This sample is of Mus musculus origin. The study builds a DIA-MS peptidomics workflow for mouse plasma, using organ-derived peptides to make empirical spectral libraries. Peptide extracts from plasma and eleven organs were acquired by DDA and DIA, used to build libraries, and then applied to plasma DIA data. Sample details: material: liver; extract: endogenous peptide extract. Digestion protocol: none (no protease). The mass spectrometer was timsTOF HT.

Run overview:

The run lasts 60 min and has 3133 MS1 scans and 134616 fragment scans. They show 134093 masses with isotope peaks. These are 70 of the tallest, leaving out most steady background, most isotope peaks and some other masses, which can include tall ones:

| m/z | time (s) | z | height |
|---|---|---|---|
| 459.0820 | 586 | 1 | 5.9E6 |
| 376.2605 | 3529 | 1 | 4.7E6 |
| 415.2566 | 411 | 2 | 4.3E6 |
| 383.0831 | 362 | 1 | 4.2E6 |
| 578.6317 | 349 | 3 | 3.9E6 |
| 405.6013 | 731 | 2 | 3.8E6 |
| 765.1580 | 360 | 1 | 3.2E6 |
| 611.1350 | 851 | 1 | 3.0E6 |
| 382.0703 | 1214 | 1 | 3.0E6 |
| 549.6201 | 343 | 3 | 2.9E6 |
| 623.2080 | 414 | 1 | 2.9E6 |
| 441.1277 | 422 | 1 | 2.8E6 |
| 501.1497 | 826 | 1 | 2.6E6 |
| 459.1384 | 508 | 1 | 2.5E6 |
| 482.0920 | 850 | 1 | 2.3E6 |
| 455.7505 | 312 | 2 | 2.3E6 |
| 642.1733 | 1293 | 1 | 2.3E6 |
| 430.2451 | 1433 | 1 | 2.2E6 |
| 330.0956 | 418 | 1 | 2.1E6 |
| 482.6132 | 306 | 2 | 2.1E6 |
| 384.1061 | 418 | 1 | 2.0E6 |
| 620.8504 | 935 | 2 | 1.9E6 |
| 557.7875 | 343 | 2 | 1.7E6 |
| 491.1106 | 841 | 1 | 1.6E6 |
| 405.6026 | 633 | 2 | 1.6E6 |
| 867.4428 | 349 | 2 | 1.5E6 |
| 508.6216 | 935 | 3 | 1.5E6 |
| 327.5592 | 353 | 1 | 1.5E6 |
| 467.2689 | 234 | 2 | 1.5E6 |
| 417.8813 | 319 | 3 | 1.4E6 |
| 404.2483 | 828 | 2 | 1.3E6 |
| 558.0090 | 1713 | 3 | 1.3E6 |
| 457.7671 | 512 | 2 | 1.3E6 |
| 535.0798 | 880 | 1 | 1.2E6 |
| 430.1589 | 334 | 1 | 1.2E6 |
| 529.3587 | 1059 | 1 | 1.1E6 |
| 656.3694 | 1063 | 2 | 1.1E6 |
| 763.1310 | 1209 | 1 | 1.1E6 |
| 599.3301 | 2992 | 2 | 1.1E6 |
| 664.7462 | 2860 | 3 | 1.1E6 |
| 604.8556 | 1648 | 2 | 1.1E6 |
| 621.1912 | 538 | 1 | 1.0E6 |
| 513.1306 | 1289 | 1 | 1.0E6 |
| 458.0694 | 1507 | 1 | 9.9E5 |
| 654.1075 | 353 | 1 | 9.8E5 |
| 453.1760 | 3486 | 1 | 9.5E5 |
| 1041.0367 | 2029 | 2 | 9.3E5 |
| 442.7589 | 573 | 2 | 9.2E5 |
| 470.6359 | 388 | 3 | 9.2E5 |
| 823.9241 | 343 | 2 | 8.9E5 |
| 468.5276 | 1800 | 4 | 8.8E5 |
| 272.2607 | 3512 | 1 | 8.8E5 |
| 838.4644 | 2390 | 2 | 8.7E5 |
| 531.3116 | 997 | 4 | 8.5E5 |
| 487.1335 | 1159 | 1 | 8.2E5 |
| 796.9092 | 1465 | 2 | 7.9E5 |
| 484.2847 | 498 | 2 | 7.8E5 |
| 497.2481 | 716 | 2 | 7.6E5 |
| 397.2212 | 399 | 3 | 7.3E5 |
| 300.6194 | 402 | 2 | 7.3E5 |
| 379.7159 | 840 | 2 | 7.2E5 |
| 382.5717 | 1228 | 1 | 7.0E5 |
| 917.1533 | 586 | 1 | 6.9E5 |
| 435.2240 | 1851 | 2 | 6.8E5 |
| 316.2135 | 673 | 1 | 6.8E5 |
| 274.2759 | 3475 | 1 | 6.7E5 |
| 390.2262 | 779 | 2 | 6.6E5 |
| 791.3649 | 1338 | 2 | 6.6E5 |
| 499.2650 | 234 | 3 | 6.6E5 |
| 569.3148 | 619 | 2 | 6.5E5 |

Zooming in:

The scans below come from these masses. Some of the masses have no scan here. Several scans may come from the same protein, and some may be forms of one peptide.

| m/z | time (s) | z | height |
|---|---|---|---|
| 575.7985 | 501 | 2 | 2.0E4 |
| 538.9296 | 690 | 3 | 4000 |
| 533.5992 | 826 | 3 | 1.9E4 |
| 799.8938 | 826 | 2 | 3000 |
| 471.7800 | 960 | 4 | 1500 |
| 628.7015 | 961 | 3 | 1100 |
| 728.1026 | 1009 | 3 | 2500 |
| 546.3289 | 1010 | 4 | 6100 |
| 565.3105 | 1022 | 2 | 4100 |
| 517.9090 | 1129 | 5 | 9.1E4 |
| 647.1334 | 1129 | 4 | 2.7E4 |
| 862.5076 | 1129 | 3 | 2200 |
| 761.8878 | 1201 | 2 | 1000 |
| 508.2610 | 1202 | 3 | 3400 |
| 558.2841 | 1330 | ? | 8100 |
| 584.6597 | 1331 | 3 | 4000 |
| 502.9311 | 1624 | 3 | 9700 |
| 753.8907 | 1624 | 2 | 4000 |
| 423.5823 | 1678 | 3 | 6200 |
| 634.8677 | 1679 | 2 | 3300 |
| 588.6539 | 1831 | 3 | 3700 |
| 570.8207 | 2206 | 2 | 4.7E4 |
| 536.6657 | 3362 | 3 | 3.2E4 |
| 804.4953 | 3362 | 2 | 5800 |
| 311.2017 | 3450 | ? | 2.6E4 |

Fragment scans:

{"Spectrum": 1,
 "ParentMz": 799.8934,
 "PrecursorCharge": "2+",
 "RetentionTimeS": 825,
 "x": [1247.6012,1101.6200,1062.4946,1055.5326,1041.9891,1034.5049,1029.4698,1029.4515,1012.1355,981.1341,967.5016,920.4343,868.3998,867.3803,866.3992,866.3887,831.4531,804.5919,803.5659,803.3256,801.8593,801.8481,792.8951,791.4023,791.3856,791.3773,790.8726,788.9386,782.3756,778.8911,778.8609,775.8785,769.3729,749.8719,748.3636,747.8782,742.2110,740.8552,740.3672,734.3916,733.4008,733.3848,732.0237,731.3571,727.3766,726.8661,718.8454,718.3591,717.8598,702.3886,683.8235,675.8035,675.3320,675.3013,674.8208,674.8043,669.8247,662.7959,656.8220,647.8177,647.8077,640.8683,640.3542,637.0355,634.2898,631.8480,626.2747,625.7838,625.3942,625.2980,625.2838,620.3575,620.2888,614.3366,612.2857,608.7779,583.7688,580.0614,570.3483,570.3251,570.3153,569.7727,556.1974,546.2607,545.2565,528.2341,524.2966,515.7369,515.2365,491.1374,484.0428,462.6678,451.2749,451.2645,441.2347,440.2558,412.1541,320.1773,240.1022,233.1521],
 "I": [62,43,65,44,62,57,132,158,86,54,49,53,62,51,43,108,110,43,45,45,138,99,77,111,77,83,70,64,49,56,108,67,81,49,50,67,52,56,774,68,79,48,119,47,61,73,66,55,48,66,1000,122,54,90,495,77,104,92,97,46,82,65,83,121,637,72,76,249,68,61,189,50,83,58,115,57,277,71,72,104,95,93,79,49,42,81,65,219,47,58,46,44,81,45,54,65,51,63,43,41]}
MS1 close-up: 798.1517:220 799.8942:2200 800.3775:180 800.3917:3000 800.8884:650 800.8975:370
Match: RAMADSPHYHTVLT - 99%
From: Cystathionine beta-synthase (Cbs, Q91WT9)
Assignments: 233.1521 -> y2, 570.3251 -> y5, 733.3848 -> y6, 967.5016 -> y8, 545.2565 -> b5, 866.3887 -> b8, 1029.4515 -> b9, 515.2365 -> b9++, 583.7688 -> b10++, 634.2898 -> b11++, 683.8235 -> b12++, 740.3672 -> b13++, 528.2341 -> b5-NH3, 625.2838 -> b11-H2O++, 625.7838 -> b11-NH3++, 674.8208 -> b12-H2O++, 675.3013 -> b12-NH3++, 731.3571 -> b13-H2O++, 790.8726 -> precursor-H2O++, 791.3773 -> precursor-NH3++, 675.8035 -> b12-NH3++ 13C

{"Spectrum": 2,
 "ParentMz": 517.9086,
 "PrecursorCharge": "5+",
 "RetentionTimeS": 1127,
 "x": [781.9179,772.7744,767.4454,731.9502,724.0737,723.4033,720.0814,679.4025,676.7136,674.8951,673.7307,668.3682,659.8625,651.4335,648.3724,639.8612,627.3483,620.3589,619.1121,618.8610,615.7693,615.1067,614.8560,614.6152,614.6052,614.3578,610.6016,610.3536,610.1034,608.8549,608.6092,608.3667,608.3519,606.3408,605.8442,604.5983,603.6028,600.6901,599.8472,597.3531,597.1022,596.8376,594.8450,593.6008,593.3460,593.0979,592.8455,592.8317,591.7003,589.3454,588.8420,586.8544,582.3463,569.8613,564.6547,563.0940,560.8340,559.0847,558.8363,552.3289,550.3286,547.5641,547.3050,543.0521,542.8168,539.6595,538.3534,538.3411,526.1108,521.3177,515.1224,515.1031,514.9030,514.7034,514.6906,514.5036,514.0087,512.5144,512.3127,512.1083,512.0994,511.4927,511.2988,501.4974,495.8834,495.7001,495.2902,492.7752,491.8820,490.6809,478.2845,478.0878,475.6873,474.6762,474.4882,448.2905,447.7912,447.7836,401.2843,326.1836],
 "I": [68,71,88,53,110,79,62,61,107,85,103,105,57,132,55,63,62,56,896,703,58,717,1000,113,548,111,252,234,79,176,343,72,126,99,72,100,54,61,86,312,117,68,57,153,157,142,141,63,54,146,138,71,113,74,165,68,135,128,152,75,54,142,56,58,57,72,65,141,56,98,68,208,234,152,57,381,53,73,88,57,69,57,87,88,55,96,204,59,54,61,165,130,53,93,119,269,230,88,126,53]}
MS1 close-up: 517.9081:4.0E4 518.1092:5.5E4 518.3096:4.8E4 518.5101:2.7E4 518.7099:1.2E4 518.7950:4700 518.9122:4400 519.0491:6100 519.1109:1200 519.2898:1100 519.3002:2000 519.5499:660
Match: ISHGRVYRRLGLGPESRIHLLR - 90%
From: Large ribosomal subunit protein bL17m (Mrpl17, Q9D8P4)
Assignments: 401.2843 -> y3, 538.3411 -> y4, 651.4335 -> y5, 447.7836 -> y7++, 512.3127 -> y8++, 560.8340 -> y9++, 589.3454 -> y10++, 539.6595 -> y14+++, 591.7003 -> y15+++, 495.2902 -> y21^5, 648.3724 -> b11++, 564.6547 -> b15+++, 521.3177 -> y4-NH3, 552.3289 -> y9-NH3++, 639.8612 -> b11-NH3++, 514.5036 -> precursor-NH3^5, 514.7034 -> precursor-NH3^5 13C, 514.9030 -> precursor-NH3^5 13C2, 515.1031 -> precursor-NH3^5 13C3

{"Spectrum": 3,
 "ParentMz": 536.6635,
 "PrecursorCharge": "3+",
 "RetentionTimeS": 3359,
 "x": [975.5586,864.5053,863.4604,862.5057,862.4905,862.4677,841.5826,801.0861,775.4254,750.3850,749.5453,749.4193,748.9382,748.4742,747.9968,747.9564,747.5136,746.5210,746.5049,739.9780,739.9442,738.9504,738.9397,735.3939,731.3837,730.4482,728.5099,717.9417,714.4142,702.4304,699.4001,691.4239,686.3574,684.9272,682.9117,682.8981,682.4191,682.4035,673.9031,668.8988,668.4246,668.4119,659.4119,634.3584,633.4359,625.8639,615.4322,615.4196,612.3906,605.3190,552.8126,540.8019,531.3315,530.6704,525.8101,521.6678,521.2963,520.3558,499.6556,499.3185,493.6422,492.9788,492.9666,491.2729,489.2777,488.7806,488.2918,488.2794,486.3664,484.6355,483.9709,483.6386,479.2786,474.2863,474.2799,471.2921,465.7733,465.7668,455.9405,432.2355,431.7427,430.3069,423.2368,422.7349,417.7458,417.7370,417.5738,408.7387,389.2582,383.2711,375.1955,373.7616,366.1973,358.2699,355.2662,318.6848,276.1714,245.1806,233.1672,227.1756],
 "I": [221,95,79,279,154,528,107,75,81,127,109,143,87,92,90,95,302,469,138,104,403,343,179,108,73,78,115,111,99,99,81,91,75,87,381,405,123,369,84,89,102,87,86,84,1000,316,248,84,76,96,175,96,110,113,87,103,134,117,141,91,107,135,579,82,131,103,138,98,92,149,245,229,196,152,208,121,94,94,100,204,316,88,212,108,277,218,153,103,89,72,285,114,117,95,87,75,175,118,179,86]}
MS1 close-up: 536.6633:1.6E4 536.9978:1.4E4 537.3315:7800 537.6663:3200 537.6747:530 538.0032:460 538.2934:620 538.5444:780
Match: (ac)-AKKTYDLLFKLLL - 99%
From: Ras-related protein Rab-10 (Rab10, P61027)
Assignments: 358.2699 -> y3, 486.3664 -> y4, 633.4359 -> y5, 746.5210 -> y6, 373.7616 -> y6++, 430.3069 -> y7++, 747.9564 -> y12++, 471.2921 -> b4, 634.3584 -> b5, 375.1955 -> b6++, 862.4677 -> b7, 431.7427 -> b7++, 975.5586 -> b8, 488.2794 -> b8++, 625.8639 -> b10++, 682.4035 -> b11++, 738.9397 -> b12++, 227.1756 -> y2-H2O, 738.9504 -> y12-H2O++, 731.3837 -> b6-H2O, 422.7349 -> b7-H2O++, 479.2786 -> b8-H2O++, 552.8126 -> b9-H2O++, 530.6704 -> precursor-H2O+++, 389.2582 -> int. LFK, 488.7806 -> b8++ 13C

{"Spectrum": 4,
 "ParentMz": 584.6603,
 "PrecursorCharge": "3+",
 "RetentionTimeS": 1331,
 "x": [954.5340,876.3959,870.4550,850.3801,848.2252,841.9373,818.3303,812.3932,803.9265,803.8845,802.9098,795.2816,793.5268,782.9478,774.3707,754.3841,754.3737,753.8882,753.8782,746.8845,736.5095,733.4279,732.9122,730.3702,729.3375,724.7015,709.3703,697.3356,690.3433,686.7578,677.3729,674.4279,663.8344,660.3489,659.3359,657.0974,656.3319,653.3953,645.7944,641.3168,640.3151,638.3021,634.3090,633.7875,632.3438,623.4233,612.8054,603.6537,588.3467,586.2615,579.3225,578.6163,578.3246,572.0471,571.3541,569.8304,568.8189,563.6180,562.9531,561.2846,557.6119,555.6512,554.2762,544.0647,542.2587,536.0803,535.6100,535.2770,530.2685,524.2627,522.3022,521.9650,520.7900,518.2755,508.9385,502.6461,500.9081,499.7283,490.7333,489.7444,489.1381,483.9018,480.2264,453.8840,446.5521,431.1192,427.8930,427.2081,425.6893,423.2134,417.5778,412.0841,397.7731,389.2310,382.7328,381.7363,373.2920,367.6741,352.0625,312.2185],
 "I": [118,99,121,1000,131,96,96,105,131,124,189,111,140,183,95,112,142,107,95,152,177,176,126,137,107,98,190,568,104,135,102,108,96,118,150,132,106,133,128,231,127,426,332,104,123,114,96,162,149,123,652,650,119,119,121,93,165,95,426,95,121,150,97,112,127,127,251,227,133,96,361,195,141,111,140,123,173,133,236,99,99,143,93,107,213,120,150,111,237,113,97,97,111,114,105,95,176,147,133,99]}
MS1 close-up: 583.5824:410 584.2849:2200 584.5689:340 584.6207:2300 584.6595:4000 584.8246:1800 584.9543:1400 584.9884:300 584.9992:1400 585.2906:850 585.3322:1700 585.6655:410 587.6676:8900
Match: STVKAENNDGIHIILK - 90%
From: Upstream-binding protein 1 (Ubp1, Q811S7)
Assignments: 623.4233 -> y5, 312.2185 -> y5++, 736.5095 -> y6, 793.5268 -> y7, 568.8189 -> y10++, 732.9122 -> y13++, 521.9650 -> y14+++, 555.6512 -> y15+++, 730.3702 -> b7, 480.2264 -> b9++, 690.3433 -> b13++, 746.8845 -> b14++, 660.3489 -> y12-NH3++, 499.7283 -> b10-H2O++, 522.3022 -> y14+++ 13C

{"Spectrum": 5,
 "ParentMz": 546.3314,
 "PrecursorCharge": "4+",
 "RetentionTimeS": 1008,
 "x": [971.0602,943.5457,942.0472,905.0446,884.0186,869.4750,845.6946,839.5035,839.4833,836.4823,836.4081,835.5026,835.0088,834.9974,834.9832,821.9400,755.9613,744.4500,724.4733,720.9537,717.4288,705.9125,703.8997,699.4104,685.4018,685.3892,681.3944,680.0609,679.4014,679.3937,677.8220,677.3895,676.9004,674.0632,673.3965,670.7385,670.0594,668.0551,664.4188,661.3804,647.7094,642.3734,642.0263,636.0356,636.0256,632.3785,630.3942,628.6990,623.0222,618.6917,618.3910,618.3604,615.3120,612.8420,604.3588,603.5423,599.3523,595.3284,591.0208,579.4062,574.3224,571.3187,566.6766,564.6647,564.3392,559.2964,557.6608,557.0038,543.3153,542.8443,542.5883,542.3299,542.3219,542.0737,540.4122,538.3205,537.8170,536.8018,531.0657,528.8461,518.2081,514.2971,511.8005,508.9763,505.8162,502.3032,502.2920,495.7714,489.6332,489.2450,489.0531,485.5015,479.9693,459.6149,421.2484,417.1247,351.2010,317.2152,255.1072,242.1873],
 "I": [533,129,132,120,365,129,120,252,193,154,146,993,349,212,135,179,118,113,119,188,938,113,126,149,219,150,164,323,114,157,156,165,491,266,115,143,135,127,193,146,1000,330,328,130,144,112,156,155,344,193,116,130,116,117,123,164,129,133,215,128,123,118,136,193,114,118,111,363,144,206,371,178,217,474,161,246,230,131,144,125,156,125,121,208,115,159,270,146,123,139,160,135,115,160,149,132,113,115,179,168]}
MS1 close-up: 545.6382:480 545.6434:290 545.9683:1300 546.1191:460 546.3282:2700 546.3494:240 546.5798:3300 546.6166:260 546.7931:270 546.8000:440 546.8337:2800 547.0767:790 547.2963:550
Match: KIGNTPMVRINKISKNAGLK - 99%
From: Cystathionine beta-synthase (Cbs, Q91WT9)
Assignments: 317.2152 -> y3, 502.3032 -> y5, 630.3942 -> y6, 717.4288 -> y7, 720.9537 -> y13++, 834.9974 -> y15++, 557.0038 -> y15+++, 628.6990 -> y17+++, 971.0602 -> y18++, 647.7094 -> y18+++, 685.4018 -> y19+++, 242.1873 -> b2, 514.2971 -> b5, 612.8420 -> b11++, 676.9004 -> b12++, 679.4014 -> b19+++, 699.4104 -> y7-H2O, 542.0737 -> precursor-NH3++++, 542.3219 -> precursor-NH3++++ 13C

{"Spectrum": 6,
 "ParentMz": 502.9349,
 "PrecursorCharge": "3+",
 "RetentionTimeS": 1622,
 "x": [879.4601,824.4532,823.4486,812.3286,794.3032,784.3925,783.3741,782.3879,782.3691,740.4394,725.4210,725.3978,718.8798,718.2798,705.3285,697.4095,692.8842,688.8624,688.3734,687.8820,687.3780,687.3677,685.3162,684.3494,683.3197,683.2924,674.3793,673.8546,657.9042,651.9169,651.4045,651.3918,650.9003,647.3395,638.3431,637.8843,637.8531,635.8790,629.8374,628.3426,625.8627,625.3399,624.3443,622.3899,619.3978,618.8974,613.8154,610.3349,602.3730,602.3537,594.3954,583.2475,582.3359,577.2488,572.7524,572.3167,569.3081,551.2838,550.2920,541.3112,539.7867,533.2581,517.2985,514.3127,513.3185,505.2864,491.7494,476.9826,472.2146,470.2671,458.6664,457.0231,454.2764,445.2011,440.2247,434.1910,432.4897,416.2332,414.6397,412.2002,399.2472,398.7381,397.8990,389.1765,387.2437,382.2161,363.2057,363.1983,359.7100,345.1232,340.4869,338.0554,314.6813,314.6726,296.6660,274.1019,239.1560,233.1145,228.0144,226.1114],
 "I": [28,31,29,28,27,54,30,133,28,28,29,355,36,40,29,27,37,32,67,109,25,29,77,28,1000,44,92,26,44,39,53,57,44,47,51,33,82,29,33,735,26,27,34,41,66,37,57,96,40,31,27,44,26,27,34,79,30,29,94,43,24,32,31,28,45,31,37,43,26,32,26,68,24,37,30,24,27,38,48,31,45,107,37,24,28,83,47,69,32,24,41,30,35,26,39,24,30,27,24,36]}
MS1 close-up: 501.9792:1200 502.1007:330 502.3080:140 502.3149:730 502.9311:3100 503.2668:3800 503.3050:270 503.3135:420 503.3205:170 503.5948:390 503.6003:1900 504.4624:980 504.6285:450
Match: SLRVGDPVYRMVD - 99%
From: Mitochondrial amidoxime reducing component 2 (Mtarc2, Q922Q1)
Assignments: 233.1145 -> y2, 683.3197 -> y5, 782.3879 -> y6, 440.2247 -> y7++, 513.3185 -> b5, 628.3426 -> b6, 314.6726 -> b6++, 725.3978 -> b7, 363.1983 -> b7++, 824.4532 -> b8, 572.3167 -> b10++, 687.3677 -> b12++, 610.3349 -> b6-H2O

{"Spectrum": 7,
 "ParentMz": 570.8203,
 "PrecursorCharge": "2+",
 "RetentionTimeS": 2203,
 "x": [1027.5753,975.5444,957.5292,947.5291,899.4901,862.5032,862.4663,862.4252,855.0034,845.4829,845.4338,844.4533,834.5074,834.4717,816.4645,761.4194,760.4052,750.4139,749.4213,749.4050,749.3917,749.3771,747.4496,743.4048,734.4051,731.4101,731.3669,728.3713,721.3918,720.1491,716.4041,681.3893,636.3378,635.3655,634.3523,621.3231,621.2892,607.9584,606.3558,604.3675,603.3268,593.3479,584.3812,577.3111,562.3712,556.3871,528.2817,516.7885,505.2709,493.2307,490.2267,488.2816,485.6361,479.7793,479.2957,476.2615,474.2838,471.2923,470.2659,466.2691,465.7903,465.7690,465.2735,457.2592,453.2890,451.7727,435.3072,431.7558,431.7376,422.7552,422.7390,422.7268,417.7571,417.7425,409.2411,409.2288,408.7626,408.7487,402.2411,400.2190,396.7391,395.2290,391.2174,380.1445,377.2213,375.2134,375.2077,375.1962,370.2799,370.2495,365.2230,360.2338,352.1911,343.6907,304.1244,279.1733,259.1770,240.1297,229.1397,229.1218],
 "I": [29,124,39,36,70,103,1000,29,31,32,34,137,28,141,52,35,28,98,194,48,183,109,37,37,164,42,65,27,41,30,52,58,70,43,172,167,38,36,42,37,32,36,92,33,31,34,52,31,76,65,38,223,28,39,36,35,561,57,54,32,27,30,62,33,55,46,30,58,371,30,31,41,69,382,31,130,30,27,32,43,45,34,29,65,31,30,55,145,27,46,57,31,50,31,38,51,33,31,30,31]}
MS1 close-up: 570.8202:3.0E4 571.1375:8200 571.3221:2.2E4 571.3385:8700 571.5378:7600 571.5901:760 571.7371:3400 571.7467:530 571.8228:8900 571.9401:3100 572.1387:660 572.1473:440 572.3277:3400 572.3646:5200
Relative to scan 3, this peptide measures about 467.34 Da lighter. Recurring here: scan 3's b4, b5, b6++, b7, b7++, b8 and b8++. Shifted by that mass: scan 3's y6 to 279.1733 (y2 here).
Match: (ac)-AKKTYDLLF - 99%
From: Ras-related protein Rab-10 (Rab10, P61027)
Assignments: 279.1733 -> y2, 899.4901 -> y7, 1027.5753 -> y8, 370.2495 -> b3, 471.2923 -> b4, 634.3523 -> b5, 749.3771 -> b6, 375.1962 -> b6++, 862.4663 -> b7, 431.7376 -> b7++, 975.5444 -> b8, 488.2816 -> b8++, 453.2890 -> b4-H2O, 731.3669 -> b6-H2O, 844.4533 -> b7-H2O, 845.4338 -> b7-NH3, 422.7268 -> b7-H2O++, 957.5292 -> b8-H2O, 721.3918 -> a6, 834.4717 -> a7, 380.1445 -> int. TYD, 493.2307 -> int. TYDL

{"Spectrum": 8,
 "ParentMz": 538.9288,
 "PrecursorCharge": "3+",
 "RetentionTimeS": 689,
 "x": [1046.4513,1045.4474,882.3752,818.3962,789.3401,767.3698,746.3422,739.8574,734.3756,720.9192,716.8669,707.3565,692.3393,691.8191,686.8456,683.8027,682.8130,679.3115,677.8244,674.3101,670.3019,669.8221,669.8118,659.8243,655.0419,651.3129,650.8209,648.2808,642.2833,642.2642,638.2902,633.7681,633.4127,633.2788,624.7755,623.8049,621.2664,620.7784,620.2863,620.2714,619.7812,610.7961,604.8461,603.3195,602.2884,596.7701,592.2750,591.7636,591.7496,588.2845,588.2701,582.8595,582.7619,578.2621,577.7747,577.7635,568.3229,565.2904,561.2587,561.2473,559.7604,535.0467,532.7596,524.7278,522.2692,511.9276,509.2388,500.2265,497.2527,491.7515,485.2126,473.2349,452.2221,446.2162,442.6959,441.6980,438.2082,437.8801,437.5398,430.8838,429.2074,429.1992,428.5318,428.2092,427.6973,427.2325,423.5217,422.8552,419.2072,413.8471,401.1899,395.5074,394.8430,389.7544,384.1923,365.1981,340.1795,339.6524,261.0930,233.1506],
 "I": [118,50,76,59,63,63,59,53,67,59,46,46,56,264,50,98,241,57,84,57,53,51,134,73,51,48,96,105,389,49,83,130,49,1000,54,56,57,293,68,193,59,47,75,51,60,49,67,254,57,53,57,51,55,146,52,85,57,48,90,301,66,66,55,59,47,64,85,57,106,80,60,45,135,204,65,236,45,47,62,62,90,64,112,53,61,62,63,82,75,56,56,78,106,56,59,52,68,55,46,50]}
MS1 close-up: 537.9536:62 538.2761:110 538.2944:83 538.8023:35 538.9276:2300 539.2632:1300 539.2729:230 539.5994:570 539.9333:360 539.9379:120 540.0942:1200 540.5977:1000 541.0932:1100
Relative to scan 1, the neutral mass is about 15.99 Da heavier. The peaks in common include scan 1's y2. Moved by the same mass, divided by the ion's charge: that scan's b5 to 561.2473, b8 to 882.3752, b9 to 1045.4474, b10++ to 591.7636, b11++ to 642.2833.
Match: RAM(ox)ADSPHYHTVLT - 99%
From: Cystathionine beta-synthase (Cbs, Q91WT9)
Assignments: 233.1506 -> y2, 446.2162 -> b4, 561.2473 -> b5, 648.2808 -> b6, 882.3752 -> b8, 441.6980 -> b8++, 1045.4474 -> b9, 591.7636 -> b10++, 642.2833 -> b11++, 691.8191 -> b12++, 428.2092 -> b4-H2O, 429.1992 -> b4-NH3, 818.3962 -> b8-CH4SO, 582.7619 -> b10-H2O++, 633.2788 -> b11-H2O++, 633.7681 -> b11-NH3++, 682.8130 -> b12-H2O++, 739.8574 -> b13-NH3++, 620.2863 -> a6, 485.2126 -> int. SPHY

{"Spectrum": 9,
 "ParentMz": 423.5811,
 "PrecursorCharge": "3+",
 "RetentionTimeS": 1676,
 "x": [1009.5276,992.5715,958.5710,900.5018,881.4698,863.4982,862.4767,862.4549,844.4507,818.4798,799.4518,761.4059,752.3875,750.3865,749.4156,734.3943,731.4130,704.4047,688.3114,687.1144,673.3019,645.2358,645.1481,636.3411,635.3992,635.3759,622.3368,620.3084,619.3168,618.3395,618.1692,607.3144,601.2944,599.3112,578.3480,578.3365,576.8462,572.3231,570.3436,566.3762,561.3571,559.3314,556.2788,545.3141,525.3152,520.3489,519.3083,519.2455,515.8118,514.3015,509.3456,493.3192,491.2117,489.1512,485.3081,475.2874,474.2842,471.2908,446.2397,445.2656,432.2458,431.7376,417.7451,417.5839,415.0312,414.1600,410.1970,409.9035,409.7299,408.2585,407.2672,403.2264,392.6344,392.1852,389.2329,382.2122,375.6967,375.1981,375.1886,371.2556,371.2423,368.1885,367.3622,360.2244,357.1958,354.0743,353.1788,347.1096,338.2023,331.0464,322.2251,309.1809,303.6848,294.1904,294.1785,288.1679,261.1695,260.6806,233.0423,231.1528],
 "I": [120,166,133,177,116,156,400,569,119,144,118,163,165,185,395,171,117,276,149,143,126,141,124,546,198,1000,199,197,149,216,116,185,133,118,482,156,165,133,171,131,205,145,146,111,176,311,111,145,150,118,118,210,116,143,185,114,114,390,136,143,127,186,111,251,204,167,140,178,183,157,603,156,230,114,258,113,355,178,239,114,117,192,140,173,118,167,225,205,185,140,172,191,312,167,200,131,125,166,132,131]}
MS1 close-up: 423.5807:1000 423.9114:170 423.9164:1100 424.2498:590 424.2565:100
Compared with scan 7, the neutral mass is about 128.10 Da heavier. The peaks in common include scan 7's b4, b6++, b7 and b7++. Moved by the same mass: that scan's y2 to 407.2672 (y3 here).
Match: (ac)-AKKTYDLLFK - 99%
From: Ras-related protein Rab-10 (Rab10, P61027)
Assignments: 294.1785 -> y2, 407.2672 -> y3, 520.3489 -> y4, 260.6806 -> y4++, 635.3759 -> y5, 514.3015 -> y8++, 578.3480 -> y9++, 471.2908 -> b4, 375.1981 -> b6++, 862.4767 -> b7, 431.7376 -> b7++, 618.3395 -> y5-NH3, 309.1809 -> y5-H2O++, 881.4698 -> y7-H2O, 844.4507 -> b7-H2O, 417.5839 -> precursor-H2O+++, 392.1852 -> int. YDL

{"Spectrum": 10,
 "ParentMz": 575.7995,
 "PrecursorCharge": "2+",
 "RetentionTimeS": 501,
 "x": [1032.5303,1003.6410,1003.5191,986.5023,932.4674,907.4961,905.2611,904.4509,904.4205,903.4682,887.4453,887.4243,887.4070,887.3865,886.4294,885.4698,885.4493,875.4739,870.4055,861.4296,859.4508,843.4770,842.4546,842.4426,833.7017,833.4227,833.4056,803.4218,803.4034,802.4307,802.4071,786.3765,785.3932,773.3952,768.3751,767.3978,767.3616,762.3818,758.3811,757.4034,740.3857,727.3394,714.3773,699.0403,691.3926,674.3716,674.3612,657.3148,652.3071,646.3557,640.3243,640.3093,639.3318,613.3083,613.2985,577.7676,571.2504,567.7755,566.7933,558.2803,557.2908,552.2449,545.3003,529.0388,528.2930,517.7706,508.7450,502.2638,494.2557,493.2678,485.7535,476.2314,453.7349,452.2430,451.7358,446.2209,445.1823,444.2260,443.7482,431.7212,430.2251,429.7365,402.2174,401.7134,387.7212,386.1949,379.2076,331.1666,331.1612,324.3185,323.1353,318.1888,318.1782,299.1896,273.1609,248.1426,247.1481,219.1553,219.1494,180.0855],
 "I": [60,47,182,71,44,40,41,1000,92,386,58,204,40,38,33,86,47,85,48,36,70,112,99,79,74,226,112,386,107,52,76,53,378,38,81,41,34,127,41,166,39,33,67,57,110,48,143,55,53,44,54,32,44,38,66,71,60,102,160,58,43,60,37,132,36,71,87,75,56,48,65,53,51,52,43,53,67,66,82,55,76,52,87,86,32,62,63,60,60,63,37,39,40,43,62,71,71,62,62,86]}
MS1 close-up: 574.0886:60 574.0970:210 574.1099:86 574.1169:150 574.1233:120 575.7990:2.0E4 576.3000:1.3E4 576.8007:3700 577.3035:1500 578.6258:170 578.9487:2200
Match: FVAAREQTQT - 99%
From: Cystathionine beta-synthase (Cbs, Q91WT9)
Assignments: 762.3818 -> y6, 833.4056 -> y7, 904.4509 -> y8, 1003.5191 -> y9, 502.2638 -> y9++, 247.1481 -> b2, 318.1782 -> b3, 273.1609 -> b5++, 674.3612 -> b6, 802.4307 -> b7, 401.7134 -> b7++, 903.4682 -> b8, 452.2430 -> b8++, 331.1612 -> y3-H2O, 887.4243 -> y8-NH3, 986.5023 -> y9-NH3, 528.2930 -> b5-NH3, 785.3932 -> b7-NH3, 885.4493 -> b8-H2O, 886.4294 -> b8-NH3, 219.1494 -> a2, 875.4739 -> a8, 566.7933 -> precursor-H2O++, 402.2174 -> b7++ 13C

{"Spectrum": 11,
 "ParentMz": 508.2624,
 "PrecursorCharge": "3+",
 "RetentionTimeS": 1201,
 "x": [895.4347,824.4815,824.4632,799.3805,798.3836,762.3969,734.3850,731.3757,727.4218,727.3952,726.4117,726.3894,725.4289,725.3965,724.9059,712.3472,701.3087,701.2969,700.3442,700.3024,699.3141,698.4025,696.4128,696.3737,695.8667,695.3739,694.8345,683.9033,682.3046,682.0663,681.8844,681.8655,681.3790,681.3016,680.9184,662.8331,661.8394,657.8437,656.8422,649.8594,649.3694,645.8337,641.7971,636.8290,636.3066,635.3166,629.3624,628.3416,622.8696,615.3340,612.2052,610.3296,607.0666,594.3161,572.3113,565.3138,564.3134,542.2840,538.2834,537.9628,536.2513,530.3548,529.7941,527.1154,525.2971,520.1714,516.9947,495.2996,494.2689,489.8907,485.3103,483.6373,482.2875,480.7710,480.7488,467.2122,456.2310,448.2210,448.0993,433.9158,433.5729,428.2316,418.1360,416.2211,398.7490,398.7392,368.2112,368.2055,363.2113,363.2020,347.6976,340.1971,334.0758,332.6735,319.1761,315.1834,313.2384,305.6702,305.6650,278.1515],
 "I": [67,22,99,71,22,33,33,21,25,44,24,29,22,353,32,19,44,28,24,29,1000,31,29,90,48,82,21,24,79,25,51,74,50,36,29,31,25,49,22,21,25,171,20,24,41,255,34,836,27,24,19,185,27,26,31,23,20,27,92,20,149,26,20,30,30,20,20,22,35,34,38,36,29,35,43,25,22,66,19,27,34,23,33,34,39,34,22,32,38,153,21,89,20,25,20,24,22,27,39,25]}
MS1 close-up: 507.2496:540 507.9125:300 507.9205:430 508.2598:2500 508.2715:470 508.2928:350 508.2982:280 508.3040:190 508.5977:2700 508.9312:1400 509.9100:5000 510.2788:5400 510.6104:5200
Relative to scan 6, the neutral mass is about 15.98 Da heavier. Recurring here: scan 6's b6, b7, b7++ and b8. Shifted by that mass, divided by the ion's charge: scan 6's b12++ to 695.3739, y5 to 699.3141, y6 to 798.3836, y7++ to 448.2210.
Match: SLRVGDPVYRM(ox)VD - 99%
From: Mitochondrial amidoxime reducing component 2 (Mtarc2, Q922Q1)
Assignments: 536.2513 -> y4, 699.3141 -> y5, 798.3836 -> y6, 895.4347 -> y7, 448.2210 -> y7++, 628.3416 -> b6, 725.3965 -> b7, 363.2020 -> b7++, 824.4632 -> b8, 494.2689 -> b9++, 645.8337 -> b11++, 695.3739 -> b12++, 635.3166 -> y5-CH4SO, 681.3016 -> y5-H2O, 734.3850 -> y6-CH4SO, 416.2211 -> y7-CH4SO++, 340.1971 -> b3-NH3, 495.2996 -> b5-H2O, 610.3296 -> b6-H2O, 305.6702 -> b6-H2O++, 636.8290 -> b11-H2O++, 762.3969 -> int. PVYRM(ox)V

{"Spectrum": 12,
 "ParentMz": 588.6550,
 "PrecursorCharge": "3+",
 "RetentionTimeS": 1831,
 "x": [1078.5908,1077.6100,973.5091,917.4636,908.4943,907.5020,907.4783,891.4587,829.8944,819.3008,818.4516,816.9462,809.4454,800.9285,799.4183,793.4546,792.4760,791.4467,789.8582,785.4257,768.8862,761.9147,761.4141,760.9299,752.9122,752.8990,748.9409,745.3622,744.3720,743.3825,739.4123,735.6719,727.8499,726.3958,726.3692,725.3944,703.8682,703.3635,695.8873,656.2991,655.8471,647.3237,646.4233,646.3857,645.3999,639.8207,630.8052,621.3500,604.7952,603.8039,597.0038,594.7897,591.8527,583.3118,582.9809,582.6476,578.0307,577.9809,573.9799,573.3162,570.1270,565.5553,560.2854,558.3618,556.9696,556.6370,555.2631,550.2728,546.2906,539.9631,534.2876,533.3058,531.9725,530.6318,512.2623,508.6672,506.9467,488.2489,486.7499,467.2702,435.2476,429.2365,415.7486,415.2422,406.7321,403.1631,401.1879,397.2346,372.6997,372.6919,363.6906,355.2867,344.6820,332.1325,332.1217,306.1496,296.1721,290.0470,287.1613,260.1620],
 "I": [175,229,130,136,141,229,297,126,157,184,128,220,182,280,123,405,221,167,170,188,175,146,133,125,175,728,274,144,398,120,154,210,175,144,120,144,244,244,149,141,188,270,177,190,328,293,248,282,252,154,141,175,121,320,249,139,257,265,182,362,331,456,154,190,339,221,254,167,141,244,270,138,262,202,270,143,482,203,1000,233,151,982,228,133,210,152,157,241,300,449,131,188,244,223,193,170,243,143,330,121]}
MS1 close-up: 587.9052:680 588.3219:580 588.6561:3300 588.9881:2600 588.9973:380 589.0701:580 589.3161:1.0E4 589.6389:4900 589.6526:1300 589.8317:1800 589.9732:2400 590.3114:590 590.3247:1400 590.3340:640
Match: PPQLHNGLDFSAKVIQ - 99%
From: Phosphoenolpyruvate carboxykinase, cytosolic [GTP] (Pck1, Q9Z2V4)
Assignments: 260.1620 -> y2, 558.3618 -> y5, 645.3999 -> y6, 792.4760 -> y7, 907.4783 -> y8, 1077.6100 -> y10, 785.4257 -> y14++, 573.3162 -> b5, 287.1613 -> b5++, 744.3720 -> b7, 372.6919 -> b7++, 429.2365 -> b8++, 486.7499 -> b9++, 560.2854 -> b10++, 603.8039 -> b11++, 703.3635 -> b13++, 752.8990 -> b14++, 809.4454 -> b15++, 655.8471 -> y12-H2O++, 306.1496 -> b3-NH3, 726.3692 -> b7-H2O, 363.6906 -> b7-H2O++, 594.7897 -> b11-H2O++, 630.8052 -> b12-NH3++, 800.9285 -> b15-NH3++, 582.6476 -> precursor-H2O+++, 582.9809 -> precursor-NH3+++, 647.3237 -> int. PQLHNG, 583.3118 -> precursor-NH3+++ 13C, 703.8682 -> b13++ 13C

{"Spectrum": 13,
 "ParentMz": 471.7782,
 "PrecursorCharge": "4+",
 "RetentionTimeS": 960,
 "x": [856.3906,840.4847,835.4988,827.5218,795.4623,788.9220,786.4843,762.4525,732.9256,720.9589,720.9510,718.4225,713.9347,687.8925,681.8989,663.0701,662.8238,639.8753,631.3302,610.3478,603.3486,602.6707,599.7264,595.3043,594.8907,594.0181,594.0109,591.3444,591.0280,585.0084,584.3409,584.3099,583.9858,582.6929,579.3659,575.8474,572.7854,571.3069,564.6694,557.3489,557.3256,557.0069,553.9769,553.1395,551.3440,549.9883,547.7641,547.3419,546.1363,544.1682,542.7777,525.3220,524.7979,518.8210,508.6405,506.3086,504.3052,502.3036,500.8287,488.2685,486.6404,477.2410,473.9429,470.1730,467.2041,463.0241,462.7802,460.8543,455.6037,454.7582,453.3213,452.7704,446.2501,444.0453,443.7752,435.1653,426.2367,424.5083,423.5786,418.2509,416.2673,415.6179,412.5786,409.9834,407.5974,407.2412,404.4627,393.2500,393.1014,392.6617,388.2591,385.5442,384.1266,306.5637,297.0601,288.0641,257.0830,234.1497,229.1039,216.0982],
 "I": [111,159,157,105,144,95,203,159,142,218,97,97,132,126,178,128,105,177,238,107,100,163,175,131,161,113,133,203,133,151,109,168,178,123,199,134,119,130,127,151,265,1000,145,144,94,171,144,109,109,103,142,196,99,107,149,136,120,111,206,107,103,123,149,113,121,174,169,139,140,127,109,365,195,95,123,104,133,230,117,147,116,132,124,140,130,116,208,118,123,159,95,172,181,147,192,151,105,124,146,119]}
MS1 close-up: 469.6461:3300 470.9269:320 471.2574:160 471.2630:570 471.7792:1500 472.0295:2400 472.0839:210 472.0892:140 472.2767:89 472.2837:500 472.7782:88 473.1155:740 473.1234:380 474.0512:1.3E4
Compared with scan 5, the neutral mass is about 298.21 Da lighter. The peaks in common include scan 5's y5, y13++ and y15+++.
Match: NTPMVRINKISKNAGLK - 90%
From: Cystathionine beta-synthase (Cbs, Q91WT9)
Assignments: 388.2591 -> y4, 502.3036 -> y5, 720.9510 -> y13++, 786.4843 -> y14++, 557.0069 -> y15+++, 216.0982 -> b2, 584.3409 -> b10++, 407.2412 -> y8-NH3++

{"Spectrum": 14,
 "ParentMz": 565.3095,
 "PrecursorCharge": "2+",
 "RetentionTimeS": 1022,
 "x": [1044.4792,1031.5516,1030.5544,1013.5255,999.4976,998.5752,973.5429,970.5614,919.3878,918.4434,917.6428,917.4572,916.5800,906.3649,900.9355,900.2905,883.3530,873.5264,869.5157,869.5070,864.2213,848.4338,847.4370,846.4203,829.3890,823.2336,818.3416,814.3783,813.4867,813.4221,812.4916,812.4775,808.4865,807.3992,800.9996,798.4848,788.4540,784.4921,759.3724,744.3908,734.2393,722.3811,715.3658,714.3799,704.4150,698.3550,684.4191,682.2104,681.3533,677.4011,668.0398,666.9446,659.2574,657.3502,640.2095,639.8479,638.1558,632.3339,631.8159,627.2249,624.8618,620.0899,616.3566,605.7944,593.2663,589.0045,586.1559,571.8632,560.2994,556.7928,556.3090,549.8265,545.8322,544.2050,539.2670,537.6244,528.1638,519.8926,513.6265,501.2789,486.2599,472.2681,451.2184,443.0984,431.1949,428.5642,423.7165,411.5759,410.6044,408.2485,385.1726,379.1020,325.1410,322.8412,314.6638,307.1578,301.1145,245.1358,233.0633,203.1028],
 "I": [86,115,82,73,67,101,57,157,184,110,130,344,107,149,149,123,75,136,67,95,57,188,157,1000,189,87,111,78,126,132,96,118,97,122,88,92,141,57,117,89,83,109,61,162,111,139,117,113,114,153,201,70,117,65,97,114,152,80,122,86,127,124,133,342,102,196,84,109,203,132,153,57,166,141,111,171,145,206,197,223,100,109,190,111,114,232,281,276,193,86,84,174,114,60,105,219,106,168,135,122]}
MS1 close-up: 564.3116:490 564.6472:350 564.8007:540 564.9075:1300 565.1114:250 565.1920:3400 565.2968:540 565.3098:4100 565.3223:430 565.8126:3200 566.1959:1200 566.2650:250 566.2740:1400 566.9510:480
Match: VLAPRFQGQN - 99%
From: Large ribosomal subunit protein bL17m (Mrpl17, Q9D8P4)
Assignments: 593.2663 -> y5, 846.4203 -> y7, 423.7165 -> y7++, 917.4572 -> y8, 1030.5544 -> y9, 684.4191 -> b6, 812.4775 -> b7, 869.5070 -> b8, 301.1145 -> y3-NH3, 829.3890 -> y7-NH3, 1013.5255 -> y9-NH3, 556.3090 -> precursor-H2O++, 556.7928 -> precursor-NH3++, 472.2681 -> int. APRF

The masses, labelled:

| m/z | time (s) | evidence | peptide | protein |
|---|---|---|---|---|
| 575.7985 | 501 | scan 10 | FVAAREQTQT | Cbs |
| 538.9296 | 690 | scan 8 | RAM(ox)ADSPHYHTVLT | Cbs |
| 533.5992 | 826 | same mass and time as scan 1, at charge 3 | RAMADSPHYHTVLT | Cbs |
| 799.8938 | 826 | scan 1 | RAMADSPHYHTVLT | Cbs |
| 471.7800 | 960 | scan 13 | NTPMVRINKISKNAGLK | Cbs |
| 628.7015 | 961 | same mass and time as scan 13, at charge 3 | NTPMVRINKISKNAGLK | Cbs |
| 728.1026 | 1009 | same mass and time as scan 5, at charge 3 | KIGNTPMVRINKISKNAGLK | Cbs |
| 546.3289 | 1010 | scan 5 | KIGNTPMVRINKISKNAGLK | Cbs |
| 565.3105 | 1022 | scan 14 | VLAPRFQGQN | Mrpl17 |
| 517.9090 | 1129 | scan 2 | ISHGRVYRRLGLGPESRIHLLR | Mrpl17 |
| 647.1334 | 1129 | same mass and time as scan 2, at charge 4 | ISHGRVYRRLGLGPESRIHLLR | Mrpl17 |
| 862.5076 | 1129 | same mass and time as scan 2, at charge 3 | ISHGRVYRRLGLGPESRIHLLR | Mrpl17 |
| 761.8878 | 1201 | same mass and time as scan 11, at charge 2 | SLRVGDPVYRM(ox)VD | Mtarc2 |
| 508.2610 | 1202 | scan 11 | SLRVGDPVYRM(ox)VD | Mtarc2 |
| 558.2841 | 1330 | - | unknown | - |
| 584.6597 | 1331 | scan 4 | STVKAENNDGIHIILK | Ubp1 |
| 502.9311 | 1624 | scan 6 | SLRVGDPVYRMVD | Mtarc2 |
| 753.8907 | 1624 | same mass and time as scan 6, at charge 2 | SLRVGDPVYRMVD | Mtarc2 |
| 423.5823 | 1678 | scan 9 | (ac)-AKKTYDLLFK | Rab10 |
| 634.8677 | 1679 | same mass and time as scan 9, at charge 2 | (ac)-AKKTYDLLFK | Rab10 |
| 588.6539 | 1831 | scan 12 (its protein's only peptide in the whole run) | PPQLHNGLDFSAKVIQ | Pck1 (rests on one peptide) |
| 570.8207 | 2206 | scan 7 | (ac)-AKKTYDLLF | Rab10 |
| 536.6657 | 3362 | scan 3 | (ac)-AKKTYDLLFKLLL | Rab10 |
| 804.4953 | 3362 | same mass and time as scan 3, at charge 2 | (ac)-AKKTYDLLFKLLL | Rab10 |
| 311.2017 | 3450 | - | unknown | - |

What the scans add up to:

- Scans 1, 5, 8, 10 and 13: 4 peptides of Cystathionine beta-synthase (Cbs, Q91WT9). These scans cover residues 55-68, 80-99 and 552-561 of its 561 residues.
- Scans 2 and 14: 2 peptides of Large ribosomal subunit protein bL17m (Mrpl17, Q9D8P4). These scans cover residues 9-30 and 92-101 of its 176 residues.
- Scans 3, 7 and 9: 3 peptides of Ras-related protein Rab-10 (Rab10, P61027). These scans cover residues 2-14 of its 200 residues.